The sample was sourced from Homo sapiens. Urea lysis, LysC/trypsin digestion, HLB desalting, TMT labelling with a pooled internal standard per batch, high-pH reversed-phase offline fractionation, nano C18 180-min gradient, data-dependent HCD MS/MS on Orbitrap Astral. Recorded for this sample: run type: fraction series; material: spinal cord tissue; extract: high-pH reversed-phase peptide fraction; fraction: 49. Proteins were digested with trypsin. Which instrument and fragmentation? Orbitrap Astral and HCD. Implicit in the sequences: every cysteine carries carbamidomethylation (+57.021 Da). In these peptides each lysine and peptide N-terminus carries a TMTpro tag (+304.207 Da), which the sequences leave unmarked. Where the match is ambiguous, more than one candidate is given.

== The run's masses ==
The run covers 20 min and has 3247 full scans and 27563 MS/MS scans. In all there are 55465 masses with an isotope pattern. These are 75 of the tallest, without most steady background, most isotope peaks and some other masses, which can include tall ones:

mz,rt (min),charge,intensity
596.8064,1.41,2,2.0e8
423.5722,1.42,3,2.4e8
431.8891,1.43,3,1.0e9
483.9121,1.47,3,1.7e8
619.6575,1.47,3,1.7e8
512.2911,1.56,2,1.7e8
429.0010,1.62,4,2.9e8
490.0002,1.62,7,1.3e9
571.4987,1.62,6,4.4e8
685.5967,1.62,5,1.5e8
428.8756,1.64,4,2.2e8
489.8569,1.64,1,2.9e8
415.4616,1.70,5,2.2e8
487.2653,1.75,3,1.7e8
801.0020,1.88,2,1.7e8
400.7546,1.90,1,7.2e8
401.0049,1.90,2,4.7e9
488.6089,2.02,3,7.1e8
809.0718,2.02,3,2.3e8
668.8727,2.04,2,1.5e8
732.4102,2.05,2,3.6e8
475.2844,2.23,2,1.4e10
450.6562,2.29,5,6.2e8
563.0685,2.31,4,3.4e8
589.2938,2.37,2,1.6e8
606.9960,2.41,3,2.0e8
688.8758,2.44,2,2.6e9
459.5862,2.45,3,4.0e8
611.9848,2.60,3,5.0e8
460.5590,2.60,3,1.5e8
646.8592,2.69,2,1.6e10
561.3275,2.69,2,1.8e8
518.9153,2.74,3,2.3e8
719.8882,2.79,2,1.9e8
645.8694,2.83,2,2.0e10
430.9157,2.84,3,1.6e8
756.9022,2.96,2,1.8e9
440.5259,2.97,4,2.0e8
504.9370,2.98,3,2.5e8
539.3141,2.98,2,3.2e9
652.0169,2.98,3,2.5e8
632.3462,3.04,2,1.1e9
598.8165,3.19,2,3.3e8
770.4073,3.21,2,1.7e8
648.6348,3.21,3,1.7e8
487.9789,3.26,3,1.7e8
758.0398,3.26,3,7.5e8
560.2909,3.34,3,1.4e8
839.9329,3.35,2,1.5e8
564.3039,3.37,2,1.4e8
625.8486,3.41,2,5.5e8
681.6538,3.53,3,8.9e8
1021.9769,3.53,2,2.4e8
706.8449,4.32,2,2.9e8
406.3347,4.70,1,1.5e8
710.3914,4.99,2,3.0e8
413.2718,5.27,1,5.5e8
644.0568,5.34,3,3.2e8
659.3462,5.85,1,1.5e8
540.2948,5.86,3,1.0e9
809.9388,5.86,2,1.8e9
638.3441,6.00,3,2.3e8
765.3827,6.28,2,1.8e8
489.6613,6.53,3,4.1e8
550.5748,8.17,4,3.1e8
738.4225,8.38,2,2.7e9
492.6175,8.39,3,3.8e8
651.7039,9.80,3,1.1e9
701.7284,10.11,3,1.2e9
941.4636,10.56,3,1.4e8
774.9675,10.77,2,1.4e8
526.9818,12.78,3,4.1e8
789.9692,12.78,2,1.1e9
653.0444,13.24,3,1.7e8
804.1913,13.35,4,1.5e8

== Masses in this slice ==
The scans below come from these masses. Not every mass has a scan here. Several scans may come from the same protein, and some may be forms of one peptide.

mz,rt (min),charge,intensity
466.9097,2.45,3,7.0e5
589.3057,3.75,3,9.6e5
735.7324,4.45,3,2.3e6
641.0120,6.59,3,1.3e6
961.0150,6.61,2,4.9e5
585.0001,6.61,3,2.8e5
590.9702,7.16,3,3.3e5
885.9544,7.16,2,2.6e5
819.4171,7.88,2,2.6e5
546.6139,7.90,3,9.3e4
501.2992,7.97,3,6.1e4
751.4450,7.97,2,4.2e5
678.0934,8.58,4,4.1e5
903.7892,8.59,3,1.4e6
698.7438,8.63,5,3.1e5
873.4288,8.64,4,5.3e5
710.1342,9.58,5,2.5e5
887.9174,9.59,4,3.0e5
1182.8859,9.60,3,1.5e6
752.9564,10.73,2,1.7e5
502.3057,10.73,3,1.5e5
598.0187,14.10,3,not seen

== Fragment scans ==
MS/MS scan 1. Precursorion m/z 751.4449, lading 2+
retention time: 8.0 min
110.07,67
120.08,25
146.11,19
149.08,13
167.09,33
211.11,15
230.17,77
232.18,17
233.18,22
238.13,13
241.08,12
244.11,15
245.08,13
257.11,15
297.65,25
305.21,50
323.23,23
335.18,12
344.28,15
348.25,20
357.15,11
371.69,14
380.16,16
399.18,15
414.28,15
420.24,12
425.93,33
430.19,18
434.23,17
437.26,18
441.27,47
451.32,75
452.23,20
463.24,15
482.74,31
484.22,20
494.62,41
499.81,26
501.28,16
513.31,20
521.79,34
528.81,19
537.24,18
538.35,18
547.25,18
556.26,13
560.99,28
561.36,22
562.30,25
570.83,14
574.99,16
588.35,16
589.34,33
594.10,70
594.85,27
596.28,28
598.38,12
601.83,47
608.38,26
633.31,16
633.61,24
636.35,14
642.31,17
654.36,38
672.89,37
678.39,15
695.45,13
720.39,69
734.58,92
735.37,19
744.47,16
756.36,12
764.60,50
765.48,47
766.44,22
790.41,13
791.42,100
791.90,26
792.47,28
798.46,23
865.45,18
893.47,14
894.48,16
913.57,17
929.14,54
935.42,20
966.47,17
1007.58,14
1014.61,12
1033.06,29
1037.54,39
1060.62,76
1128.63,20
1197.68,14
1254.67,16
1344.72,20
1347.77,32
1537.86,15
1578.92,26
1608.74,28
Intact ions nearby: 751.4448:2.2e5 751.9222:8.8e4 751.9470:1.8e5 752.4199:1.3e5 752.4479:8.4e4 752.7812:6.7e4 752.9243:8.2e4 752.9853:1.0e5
Putative peptide: HFMAIFK (confidence 98%)
From: Advillin (AVIL, O75366)
Fragment matches:
  110.07 imm. H
  120.08 imm. F
  305.21 intact tag
  414.28 a1
  451.32 y1
  463.24 internal FMAI
  589.34 b2
  598.38 y2
  720.39 b3
  765.48 y4-NH3
  791.42 b4
  913.57 y5
  1060.62 y6

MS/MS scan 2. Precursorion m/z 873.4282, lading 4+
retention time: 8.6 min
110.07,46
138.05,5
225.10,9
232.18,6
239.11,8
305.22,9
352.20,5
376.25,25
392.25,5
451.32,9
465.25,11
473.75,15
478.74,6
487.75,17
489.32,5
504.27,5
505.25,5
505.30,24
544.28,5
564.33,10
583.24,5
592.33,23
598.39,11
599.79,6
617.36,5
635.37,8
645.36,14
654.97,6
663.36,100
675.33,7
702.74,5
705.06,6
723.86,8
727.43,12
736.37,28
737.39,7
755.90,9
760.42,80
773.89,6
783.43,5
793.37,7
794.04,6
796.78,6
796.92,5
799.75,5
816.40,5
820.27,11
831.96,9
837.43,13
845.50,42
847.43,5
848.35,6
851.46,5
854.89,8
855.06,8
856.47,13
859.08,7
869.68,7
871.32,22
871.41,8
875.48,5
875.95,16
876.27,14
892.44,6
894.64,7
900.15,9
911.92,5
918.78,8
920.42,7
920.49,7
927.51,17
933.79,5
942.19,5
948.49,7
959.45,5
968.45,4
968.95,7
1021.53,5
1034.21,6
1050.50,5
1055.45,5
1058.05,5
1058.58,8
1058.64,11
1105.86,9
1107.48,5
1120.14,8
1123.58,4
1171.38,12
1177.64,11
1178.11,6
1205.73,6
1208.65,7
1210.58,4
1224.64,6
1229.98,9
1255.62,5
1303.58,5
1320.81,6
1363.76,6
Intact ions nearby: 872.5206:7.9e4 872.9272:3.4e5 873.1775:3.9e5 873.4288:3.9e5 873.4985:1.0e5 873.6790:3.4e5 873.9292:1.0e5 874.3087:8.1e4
Putative peptide: STAGDTHLGGEDFDN(deam)RM(ox)VSHLAEEFK picked at isotope +2 (confidence 85%)
From: Heat shock-related 70 kDa protein 2 (HSPA2, P54652)
Fragment matches:
  110.07 imm. H
  305.22 intact tag
  352.20 internal THL
  392.25 b1
  451.32 y1
  478.74 b7-H2O²⁺
  487.75 b7²⁺
  504.27 y10³⁺
  544.28 b8²⁺
  564.33 b3
  598.39 y2
  727.43 y3
  736.37 b5
  755.90 y10²⁺
  837.43 b6
  856.47 y4
  911.92 b15²⁺
  927.51 y5
  1177.64 y7
  1363.76 y9

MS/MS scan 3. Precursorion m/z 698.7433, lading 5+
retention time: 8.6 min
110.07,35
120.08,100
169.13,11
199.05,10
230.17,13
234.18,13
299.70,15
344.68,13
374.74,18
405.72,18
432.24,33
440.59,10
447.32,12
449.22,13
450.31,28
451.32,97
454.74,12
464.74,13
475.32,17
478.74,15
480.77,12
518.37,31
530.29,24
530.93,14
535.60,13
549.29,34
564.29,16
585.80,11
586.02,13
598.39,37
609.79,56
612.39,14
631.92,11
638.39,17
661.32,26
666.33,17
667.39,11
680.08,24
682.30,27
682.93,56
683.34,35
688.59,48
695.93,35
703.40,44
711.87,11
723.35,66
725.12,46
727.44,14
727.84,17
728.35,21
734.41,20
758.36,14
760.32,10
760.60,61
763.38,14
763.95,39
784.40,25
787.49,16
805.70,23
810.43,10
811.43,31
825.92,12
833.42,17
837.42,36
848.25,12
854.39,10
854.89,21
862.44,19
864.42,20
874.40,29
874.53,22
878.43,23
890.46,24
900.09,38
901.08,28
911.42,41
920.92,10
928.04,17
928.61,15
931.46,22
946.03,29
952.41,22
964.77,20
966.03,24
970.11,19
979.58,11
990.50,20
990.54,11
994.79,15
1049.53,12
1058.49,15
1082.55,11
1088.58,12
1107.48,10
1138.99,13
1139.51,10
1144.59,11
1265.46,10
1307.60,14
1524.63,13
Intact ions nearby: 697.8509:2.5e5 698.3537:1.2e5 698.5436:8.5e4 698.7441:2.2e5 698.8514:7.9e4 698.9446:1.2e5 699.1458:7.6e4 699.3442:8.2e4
Putative peptide: STAGDTHLGGEDFDN(deam)RM(ox)VSHLAEEFK picked at isotope +1 (confidence 35%)
From: Heat shock-related 70 kDa protein 2 (HSPA2, P54652), if the peptide is right
Fragment matches:
  110.07 imm. H
  120.08 imm. F
  299.70 y2²⁺
  451.32 y1
  478.74 b7-H2O²⁺
  598.39 y2
  723.35 b12²⁺
  727.44 y3
  763.38 y16³⁺
  837.42 b6
  854.39 b14²⁺
  854.89 b14²⁺+i
  1144.59 b9

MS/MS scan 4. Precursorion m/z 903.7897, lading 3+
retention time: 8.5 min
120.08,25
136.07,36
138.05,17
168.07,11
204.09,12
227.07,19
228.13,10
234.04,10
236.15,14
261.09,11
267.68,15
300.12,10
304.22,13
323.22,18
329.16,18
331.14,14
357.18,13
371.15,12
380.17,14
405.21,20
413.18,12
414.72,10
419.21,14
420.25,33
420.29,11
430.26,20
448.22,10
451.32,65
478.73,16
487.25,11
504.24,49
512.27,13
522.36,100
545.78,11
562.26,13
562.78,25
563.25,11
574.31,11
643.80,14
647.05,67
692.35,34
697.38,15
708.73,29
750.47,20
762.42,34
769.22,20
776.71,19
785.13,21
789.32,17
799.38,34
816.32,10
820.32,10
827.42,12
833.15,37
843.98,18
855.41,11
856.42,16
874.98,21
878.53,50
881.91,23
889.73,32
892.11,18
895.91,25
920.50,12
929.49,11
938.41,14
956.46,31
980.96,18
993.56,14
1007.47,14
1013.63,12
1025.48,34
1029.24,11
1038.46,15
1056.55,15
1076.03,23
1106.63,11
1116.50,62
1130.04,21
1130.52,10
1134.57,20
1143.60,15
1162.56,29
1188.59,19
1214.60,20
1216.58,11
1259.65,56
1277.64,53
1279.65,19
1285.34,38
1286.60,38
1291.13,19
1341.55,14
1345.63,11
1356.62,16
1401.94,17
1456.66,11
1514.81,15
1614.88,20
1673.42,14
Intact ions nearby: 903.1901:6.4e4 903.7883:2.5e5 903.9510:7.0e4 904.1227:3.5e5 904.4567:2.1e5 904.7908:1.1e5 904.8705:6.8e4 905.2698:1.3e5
Putative peptide: DQGSYTCVASTELDQDLAK (confidence 99%)
From: Neurofascin (NFASC, O94856)
Fragment matches:
  136.07 imm. Y
  331.14 internal CVA
  357.18 internal LDQ
  420.25 b1
  451.32 y1
  522.36 y2
  692.35 b4
  750.47 y4
  827.42 a5
  855.41 b5
  878.53 y5
  956.46 b6
  993.56 y6
  1106.63 y7
  1116.50 b7
  1286.60 b9
  1356.62 b10-NH3
  1456.66 b11-H2O

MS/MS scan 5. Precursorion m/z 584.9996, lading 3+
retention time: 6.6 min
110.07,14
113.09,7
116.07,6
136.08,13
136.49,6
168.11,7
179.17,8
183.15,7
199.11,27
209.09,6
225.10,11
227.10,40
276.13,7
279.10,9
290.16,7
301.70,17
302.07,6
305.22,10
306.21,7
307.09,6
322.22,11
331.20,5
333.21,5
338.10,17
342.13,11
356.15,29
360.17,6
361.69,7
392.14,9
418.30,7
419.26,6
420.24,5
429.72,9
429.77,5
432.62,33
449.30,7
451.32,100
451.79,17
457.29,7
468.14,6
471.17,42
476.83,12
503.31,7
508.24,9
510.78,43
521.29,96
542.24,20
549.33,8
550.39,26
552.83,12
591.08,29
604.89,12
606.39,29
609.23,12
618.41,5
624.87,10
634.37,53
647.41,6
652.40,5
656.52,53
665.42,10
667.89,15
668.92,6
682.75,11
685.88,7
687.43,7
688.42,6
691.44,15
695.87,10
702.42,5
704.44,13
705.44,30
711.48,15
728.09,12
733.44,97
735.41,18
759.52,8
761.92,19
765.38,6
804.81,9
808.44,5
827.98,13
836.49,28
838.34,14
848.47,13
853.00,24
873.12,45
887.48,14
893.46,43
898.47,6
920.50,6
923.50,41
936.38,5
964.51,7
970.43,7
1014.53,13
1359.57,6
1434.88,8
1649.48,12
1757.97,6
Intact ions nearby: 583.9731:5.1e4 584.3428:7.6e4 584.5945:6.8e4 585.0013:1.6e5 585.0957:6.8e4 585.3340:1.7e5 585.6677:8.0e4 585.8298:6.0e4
Putative peptide: TDLVPEEDVK (confidence 99%)
From: Zinc-regulated GTPase metalloprotein activator 1E (ZNG1E, Q5RIA9) (or a close relative)
Fragment matches:
  333.21 y3²⁺
  356.15 internal PEE
  451.32 y1
  471.17 internal PEED
  510.78 y6²⁺
  521.29 b2
  550.39 y2
  606.39 a3
  634.37 b3
  647.41 y3-H2O
  665.42 y3
  705.44 a4
  733.44 b4
  923.50 y5

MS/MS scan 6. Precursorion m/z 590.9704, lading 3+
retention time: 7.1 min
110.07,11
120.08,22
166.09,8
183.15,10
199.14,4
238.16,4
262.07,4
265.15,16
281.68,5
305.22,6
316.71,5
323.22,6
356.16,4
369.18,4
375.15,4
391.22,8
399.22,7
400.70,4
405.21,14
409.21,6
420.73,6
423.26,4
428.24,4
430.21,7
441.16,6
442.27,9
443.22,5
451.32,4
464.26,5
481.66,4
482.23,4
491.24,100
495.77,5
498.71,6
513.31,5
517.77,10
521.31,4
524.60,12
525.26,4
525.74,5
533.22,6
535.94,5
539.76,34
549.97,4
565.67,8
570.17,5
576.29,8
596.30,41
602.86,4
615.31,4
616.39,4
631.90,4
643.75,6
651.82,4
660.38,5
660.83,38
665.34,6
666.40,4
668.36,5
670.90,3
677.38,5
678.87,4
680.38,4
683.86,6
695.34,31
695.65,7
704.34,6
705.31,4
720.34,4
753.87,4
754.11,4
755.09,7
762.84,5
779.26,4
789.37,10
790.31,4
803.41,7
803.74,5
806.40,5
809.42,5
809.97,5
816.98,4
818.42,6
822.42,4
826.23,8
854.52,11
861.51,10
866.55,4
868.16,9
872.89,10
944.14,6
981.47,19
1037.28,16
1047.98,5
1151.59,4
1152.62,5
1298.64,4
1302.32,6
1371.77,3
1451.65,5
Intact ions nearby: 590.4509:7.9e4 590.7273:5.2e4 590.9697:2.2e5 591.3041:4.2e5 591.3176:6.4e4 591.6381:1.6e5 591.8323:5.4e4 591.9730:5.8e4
Putative peptide: HTHEGDPLESVVF (confidence 99%)
From: Twinfilin-2 (TWF2, Q6IBS0)
Fragment matches:
  110.07 imm. H
  120.08 imm. F
  166.09 y1
  199.14 internal VV
  265.15 y2
  305.22 intact tag
  405.21 b4²⁺
  442.27 b1
  482.23 b6-H2O²⁺
  491.24 b6²⁺
  539.76 b7²⁺
  596.30 b8²⁺
  651.82 b9-H2O²⁺
  660.83 b9²⁺
  680.38 b3
  695.34 b10-H2O²⁺
  704.34 b10²⁺
  753.87 b11²⁺
  803.41 b12²⁺
  809.42 b4
  981.47 b6

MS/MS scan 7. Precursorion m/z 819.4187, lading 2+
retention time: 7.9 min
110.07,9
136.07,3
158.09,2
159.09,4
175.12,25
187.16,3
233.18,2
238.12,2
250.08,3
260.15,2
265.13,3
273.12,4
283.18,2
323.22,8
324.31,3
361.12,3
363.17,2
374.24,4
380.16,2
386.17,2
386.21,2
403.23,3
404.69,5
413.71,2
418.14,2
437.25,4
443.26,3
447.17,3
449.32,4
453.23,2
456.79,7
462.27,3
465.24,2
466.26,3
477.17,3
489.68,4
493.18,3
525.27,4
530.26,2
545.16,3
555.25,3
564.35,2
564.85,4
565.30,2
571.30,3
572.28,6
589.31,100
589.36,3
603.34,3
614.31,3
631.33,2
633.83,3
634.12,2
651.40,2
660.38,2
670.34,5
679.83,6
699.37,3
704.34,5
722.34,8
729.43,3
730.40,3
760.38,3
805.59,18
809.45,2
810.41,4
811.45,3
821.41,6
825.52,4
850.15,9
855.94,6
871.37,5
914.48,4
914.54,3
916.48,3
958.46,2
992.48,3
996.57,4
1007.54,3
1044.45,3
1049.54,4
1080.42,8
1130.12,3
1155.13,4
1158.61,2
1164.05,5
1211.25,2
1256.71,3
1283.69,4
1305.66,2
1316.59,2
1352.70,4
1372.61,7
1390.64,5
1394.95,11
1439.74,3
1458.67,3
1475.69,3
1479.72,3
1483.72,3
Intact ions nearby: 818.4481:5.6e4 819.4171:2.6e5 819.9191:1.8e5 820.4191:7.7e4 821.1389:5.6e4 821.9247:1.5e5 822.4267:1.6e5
Putative peptide: CQEVIN(deam)WLDR (confidence 99%)
From: Heat shock-related 70 kDa protein 2 (HSPA2, P54652)
Fragment matches:
  158.09 y1-NH3
  159.09 imm. W
  175.12 y1
  273.12 y2-NH3
  386.21 y3-NH3
  403.23 y3
  437.25 a1
  465.24 b1
  565.30 a2
  571.30 y4-H2O
  572.28 y4-NH3
  589.31 y4
  704.34 y5
  722.34 b3
  810.41 parent-H2O²⁺
  821.41 b4
  916.48 y7
  1049.54 b6

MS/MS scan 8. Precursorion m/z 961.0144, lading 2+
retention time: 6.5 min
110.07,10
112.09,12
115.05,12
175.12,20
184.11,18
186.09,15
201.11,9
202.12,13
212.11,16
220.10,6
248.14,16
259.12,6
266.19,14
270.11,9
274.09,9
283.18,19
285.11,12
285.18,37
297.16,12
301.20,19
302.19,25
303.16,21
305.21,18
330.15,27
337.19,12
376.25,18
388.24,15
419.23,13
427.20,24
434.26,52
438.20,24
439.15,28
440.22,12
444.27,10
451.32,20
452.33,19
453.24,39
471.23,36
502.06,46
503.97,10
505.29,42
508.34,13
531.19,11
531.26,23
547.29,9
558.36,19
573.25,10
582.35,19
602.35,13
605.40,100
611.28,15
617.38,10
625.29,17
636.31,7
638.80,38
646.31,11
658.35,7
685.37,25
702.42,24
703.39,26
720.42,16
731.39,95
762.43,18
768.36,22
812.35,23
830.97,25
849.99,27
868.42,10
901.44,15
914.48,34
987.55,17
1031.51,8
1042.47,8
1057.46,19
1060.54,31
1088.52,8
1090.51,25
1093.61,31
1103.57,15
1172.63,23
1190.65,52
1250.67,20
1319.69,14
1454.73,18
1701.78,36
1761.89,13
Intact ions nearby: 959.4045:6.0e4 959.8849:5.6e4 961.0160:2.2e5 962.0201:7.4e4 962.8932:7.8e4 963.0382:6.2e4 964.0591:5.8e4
Putative peptide: EAPEPMELDGPK (confidence 99%)
From: Signal transducer and activator of transcription 1-alpha/beta (STAT1, P42224)
Fragment matches:
  270.11 internal DGP
  305.21 intact tag
  434.26 b1
  451.32 y1
  471.23 internal PMEL
  505.29 b2
  547.29 y7²⁺
  602.35 b3
  605.40 y3
  702.42 y4-H2O
  703.39 y4-NH3
  720.42 y4
  731.39 b4
  1088.52 b7
  1172.63 y8-H2O
  1190.65 y8
  1319.69 y9

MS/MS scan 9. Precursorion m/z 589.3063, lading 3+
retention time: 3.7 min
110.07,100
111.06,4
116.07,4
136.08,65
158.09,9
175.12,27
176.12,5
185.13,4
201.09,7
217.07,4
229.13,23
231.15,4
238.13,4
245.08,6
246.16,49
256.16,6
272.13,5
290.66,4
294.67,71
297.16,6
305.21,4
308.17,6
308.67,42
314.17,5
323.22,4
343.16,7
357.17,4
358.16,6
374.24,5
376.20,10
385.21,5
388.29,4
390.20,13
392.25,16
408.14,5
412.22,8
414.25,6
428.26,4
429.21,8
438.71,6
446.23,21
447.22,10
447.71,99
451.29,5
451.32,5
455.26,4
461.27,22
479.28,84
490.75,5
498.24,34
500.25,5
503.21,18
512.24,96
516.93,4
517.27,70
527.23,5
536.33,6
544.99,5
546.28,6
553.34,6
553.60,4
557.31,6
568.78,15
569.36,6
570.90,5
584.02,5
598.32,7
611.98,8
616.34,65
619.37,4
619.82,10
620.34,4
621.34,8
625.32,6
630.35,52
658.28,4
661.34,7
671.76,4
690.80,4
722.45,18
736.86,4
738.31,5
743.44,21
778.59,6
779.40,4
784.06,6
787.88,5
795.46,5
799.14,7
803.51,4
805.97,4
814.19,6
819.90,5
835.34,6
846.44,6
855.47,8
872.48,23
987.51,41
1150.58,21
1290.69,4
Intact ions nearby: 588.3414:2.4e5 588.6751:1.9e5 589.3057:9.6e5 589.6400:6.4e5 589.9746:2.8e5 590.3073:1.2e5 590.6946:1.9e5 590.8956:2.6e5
Putative peptide: SSHYDELLAAEAR (confidence 99%)
From: Staphylococcal nuclease domain-containing protein 1 (SND1, Q7KZF4)
Fragment matches:
  110.07 imm. H
  136.08 imm. Y
  158.09 y1-NH3
  175.12 y1
  176.12 y1+i
  185.13 internal LA
  201.09 internal AE
  229.13 y2-NH3
  245.08 internal DE
  246.16 y2
  256.16 internal LAA
  305.21 intact tag
  308.67 b3²⁺
  343.16 internal AAEA
  358.16 internal DEL
  385.21 internal LAAE
  390.20 b4²⁺
  392.25 b1
  408.14 internal YDE
  429.21 y4-NH3
  438.71 b5-H2O²⁺
  446.23 y4
  447.71 b5²⁺
  461.27 b2-H2O
  479.28 b2
  500.25 y5-NH3
  512.24 b6²⁺
  517.27 y5
  568.78 b7²⁺
  598.32 b3-H2O
  616.34 b3
  625.32 b8²⁺
  630.35 y6
  743.44 y7
  779.40 b4
  872.48 y8
  987.51 y9
  1150.58 y10

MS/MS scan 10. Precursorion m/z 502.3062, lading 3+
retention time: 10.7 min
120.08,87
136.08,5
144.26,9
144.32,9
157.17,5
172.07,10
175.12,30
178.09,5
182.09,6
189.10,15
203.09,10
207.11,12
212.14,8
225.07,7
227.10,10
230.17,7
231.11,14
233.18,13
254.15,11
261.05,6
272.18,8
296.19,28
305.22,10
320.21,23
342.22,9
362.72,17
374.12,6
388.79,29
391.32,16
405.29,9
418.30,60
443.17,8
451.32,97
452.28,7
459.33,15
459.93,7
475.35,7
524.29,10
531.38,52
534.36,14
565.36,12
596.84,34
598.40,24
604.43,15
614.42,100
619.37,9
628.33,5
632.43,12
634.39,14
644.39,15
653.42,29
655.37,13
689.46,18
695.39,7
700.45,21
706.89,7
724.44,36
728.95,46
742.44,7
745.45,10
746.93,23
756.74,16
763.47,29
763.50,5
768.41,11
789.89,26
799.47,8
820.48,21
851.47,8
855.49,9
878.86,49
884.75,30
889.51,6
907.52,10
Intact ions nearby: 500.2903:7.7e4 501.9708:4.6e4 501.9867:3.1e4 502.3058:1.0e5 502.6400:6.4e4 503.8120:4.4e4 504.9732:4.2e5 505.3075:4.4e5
Putative peptide: LLTMGSFK (confidence 99%)
From: Voltage-dependent calcium channel subunit alpha-2/delta-3 (CACNA2D3, Q8IZS8)
Fragment matches:
  120.08 imm. F
  305.22 intact tag
  362.72 y4-H2O²⁺
  418.30 b1
  451.32 y1
  531.38 b2
  598.40 y2
  604.43 a3
  614.42 b3-H2O
  632.43 b3
  724.44 y4-H2O
  742.44 y4
  745.45 b4-H2O
  763.47 b4
  820.48 b5
  889.51 b6-H2O
  907.52 b6

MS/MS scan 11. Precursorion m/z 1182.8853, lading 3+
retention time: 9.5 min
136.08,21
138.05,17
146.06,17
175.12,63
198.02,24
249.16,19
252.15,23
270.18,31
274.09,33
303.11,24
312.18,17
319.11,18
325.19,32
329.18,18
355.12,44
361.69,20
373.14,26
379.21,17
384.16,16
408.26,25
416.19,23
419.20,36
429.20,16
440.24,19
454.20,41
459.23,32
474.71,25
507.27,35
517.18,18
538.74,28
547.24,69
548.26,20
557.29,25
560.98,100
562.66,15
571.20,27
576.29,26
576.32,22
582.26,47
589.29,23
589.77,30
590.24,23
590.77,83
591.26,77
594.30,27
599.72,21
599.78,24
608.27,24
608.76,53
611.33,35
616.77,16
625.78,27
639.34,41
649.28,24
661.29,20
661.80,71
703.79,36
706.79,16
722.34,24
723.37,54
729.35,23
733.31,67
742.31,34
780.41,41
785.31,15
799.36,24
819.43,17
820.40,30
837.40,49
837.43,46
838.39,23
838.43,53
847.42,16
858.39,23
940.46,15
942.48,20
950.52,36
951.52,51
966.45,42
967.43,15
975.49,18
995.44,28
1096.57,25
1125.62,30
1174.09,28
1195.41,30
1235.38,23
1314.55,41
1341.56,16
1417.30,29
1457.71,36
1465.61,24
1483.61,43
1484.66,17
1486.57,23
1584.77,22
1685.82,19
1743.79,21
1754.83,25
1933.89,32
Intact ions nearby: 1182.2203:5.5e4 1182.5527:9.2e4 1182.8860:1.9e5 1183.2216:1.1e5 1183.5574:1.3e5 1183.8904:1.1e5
Putative peptide: DSSQDEQSCAAIYTTQLDDYLGGSPVQHR picked at isotope +1 (confidence 99%)
From: Advillin (AVIL, O75366)
Fragment matches:
  136.08 imm. Y
  175.12 y1
  303.11 internal CAA
  312.18 y2
  319.11 internal SCA
  355.12 internal QDE-H2O
  373.14 internal QDE
  416.19 internal CAAI
  440.24 y3
  507.27 b2
  557.29 y10²⁺
  576.29 b3-H2O
  594.30 b3
  780.41 y7
  819.43 y8-H2O
  820.40 y8-NH3
  837.40 b5
  837.43 y8
  838.43 y8+i
  950.52 y9
  951.52 y9+i
  966.45 b6
  975.49 y17²⁺
  1096.57 y10-NH3
  1341.56 b9
  1465.61 b11-H2O
  1483.61 b11
  1584.77 y14
  1685.82 y15

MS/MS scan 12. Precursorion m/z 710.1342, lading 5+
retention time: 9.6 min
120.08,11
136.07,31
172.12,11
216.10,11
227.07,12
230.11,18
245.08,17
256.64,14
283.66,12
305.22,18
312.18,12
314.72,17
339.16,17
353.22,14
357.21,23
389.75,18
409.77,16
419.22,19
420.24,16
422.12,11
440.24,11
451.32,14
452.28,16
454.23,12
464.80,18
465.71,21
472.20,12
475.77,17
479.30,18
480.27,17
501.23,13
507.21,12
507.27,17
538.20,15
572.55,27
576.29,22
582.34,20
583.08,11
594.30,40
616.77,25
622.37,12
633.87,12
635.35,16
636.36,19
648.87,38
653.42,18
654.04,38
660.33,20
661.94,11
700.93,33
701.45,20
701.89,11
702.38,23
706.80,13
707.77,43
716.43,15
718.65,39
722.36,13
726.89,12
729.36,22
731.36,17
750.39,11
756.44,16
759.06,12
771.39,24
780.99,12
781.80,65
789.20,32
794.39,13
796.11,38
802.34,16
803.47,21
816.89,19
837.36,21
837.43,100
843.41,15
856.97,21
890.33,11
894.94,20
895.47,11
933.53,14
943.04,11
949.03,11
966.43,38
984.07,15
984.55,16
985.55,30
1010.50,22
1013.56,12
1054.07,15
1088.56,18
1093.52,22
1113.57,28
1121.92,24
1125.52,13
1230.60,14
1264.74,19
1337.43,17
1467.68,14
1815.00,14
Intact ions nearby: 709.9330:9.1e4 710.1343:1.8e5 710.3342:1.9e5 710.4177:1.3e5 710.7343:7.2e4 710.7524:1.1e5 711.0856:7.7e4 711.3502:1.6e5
Putative peptide: DSSQDEQSCAAIYTTQLDDYLGGSPVQHR picked at isotope +1 (confidence 90%)
From: Advillin (AVIL, O75366)
Fragment matches:
  136.07 imm. Y
  305.22 intact tag
  312.18 y2
  419.22 y8²⁺
  420.24 b1
  440.24 y3
  472.20 internal QLDD
  475.77 y9²⁺
  507.21 internal LDDY
  507.27 b2
  576.29 b3-H2O
  594.30 b3
  636.36 y5
  722.36 b4
  837.43 y8
  843.41 y15²⁺
  966.43 b6
  1113.57 y10
  1467.68 y26-H2O²⁺

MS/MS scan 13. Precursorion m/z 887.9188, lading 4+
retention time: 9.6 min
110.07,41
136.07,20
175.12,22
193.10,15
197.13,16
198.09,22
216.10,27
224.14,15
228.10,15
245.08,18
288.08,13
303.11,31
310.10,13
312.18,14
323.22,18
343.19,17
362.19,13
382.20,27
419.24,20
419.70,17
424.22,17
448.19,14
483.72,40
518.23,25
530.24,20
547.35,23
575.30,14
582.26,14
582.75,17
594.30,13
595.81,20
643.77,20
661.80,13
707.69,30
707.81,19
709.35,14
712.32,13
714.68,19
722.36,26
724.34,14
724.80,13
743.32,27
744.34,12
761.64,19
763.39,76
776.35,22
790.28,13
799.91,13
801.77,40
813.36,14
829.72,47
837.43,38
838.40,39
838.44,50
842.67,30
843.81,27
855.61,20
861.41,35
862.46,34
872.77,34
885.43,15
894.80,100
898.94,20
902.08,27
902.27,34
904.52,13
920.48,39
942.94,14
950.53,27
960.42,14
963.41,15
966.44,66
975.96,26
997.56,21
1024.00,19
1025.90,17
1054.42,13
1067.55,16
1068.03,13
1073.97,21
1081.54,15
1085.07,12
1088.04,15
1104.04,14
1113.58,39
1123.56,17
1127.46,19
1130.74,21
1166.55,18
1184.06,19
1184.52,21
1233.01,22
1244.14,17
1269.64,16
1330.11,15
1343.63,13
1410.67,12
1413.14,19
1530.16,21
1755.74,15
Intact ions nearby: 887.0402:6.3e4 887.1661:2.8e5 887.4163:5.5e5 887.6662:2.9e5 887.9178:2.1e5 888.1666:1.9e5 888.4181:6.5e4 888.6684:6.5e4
Putative peptide: DSSQDEQSCAAIYTTQLDDYLGGSPVQHR picked at isotope +3 (confidence 80%)
From: Advillin (AVIL, O75366), if the peptide is right
Fragment matches:
  110.07 imm. H
  136.07 imm. Y
  175.12 y1
  312.18 y2
  382.20 y7-NH3²⁺
  594.30 b3
  722.36 b4
  763.39 y7-NH3
  837.43 y8
  838.44 y8+i
  885.43 y16-NH3²⁺
  950.53 y9
  966.44 b6
  1067.55 y19²⁺
  1113.58 y10
  1343.63 y12

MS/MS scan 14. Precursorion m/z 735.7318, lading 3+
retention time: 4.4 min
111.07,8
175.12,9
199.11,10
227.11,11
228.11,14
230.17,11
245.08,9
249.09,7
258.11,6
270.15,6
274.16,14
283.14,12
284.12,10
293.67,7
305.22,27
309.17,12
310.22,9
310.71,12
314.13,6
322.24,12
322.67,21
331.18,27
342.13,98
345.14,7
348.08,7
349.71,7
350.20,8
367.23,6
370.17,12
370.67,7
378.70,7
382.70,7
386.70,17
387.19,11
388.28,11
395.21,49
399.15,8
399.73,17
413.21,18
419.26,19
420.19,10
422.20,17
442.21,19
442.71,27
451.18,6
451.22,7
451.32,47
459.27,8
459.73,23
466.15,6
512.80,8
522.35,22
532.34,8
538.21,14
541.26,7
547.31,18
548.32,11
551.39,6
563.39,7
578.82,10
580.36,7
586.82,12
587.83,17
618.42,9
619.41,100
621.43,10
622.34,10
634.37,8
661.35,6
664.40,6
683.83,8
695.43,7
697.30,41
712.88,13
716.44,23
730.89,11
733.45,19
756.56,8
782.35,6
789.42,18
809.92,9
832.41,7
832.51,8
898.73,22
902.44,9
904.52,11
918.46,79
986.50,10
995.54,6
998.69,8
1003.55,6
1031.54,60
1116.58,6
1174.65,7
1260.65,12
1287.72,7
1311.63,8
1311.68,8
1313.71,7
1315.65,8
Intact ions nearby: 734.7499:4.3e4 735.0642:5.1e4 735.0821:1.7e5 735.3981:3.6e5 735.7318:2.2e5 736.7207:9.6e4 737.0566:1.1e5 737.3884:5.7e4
Putative peptide: NQNQELPEDVNPAK picked at isotope +1 (confidence 99%)
From: Advillin (AVIL, O75366)
Fragment matches:
  283.14 internal NPA
  342.13 internal PED
  367.23 y4²⁺
  419.26 b1
  451.32 y1
  522.35 y2
  547.31 b2
  578.82 y8-NH3²⁺
  619.41 y3
  661.35 b3
  716.44 y4-NH3
  733.45 y4
  789.42 b4
  832.51 y5
  918.46 b5
  1003.55 a6
  1031.54 b6

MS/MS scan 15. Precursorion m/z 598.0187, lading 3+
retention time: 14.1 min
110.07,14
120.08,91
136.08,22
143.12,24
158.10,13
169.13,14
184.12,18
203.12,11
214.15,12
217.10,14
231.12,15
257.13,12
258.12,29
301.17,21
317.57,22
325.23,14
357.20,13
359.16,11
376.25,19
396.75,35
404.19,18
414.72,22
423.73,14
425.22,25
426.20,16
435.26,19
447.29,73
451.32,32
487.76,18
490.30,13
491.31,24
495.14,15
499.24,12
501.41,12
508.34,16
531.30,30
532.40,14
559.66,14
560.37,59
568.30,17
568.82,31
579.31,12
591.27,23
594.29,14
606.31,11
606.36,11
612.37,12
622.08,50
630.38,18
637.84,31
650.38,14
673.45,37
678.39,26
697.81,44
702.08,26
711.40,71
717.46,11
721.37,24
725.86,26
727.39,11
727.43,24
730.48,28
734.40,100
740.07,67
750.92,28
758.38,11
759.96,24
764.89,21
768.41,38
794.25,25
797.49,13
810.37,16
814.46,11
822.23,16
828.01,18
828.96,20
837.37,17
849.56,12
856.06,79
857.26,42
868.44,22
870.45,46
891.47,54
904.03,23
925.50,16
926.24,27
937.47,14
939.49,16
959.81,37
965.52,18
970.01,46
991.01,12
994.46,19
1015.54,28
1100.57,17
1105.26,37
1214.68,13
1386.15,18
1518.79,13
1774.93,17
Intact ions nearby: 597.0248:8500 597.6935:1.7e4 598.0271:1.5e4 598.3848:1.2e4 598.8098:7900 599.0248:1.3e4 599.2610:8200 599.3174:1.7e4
Putative peptide: AAILGFTSPVWAVR (confidence 99%)
From: tRNA (32-2'-O)-methyltransferase regulator THADA (THADA, Q6YHU6)
Fragment matches:
  120.08 imm. F
  376.25 b1
  447.29 b2
  531.30 y4
  560.37 b3
  630.38 y5
  673.45 b4
  727.43 y6
  730.48 b5
  814.46 y7
  1214.68 y11-H2O

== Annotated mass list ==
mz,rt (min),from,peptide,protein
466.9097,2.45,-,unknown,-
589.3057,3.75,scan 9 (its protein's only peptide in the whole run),SSHYDELLAAEAR,SND1 (rests on one peptide)
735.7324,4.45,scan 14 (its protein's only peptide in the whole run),NQNQELPEDVNPAK picked at isotope +1,AVIL (rests on one peptide)
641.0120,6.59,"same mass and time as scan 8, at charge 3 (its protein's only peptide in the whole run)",EAPEPMELDGPK,STAT1 (rests on one peptide)
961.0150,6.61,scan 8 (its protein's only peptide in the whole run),EAPEPMELDGPK,STAT1 (rests on one peptide)
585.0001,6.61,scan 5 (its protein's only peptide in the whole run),TDLVPEEDVK,ZNG1E (or a close relative) (rests on one peptide)
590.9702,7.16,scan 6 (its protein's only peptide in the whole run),HTHEGDPLESVVF,TWF2 (rests on one peptide)
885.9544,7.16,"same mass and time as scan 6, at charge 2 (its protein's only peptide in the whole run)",HTHEGDPLESVVF,TWF2 (rests on one peptide)
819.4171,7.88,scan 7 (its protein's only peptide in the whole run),CQEVIN(deam)WLDR,HSPA2 (rests on one peptide)
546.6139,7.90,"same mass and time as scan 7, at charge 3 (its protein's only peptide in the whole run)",CQEVIN(deam)WLDR,HSPA2 (rests on one peptide)
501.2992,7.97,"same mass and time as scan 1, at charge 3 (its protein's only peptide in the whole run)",HFMAIFK,AVIL (rests on one peptide)
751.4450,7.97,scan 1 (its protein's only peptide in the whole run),HFMAIFK,AVIL (rests on one peptide)
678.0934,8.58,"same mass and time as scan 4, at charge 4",DQGSYTCVASTELDQDLAK,NFASC
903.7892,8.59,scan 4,DQGSYTCVASTELDQDLAK,NFASC
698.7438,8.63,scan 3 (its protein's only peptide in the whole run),STAGDTHLGGEDFDN(deam)RM(ox)VSHLAEEFK picked at isotope +1 (only a guess),"HSPA2, if the peptide is right (rests on one peptide)"
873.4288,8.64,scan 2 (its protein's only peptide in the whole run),STAGDTHLGGEDFDN(deam)RM(ox)VSHLAEEFK picked at isotope +2,HSPA2 (rests on one peptide)
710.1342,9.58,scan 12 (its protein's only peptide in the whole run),DSSQDEQSCAAIYTTQLDDYLGGSPVQHR picked at isotope +1,AVIL (rests on one peptide)
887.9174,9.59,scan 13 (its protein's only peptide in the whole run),DSSQDEQSCAAIYTTQLDDYLGGSPVQHR picked at isotope +3 (uncertain),"AVIL, if the peptide is right (rests on one peptide)"
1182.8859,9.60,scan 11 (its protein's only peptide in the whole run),DSSQDEQSCAAIYTTQLDDYLGGSPVQHR picked at isotope +1,AVIL (rests on one peptide)
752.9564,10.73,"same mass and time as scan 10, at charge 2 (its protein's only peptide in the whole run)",LLTMGSFK,CACNA2D3 (rests on one peptide)
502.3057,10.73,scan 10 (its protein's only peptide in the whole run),LLTMGSFK,CACNA2D3 (rests on one peptide)
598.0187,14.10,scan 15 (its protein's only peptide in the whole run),AAILGFTSPVWAVR,THADA (rests on one peptide)

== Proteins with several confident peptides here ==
- Scans 1, 11, 12 and 14: 3 peptides of Advillin (AVIL, O75366). These scans cover residues 66-94, 484-490 and 767-780 of its 819 residues. Scan 13 may belong here too.
- Scans 2 and 7: 2 peptides of Heat shock-related 70 kDa protein 2 (HSPA2, P54652). These scans cover residues 224-249 and 577-586 of its 639 residues. Scan 3 may belong here too.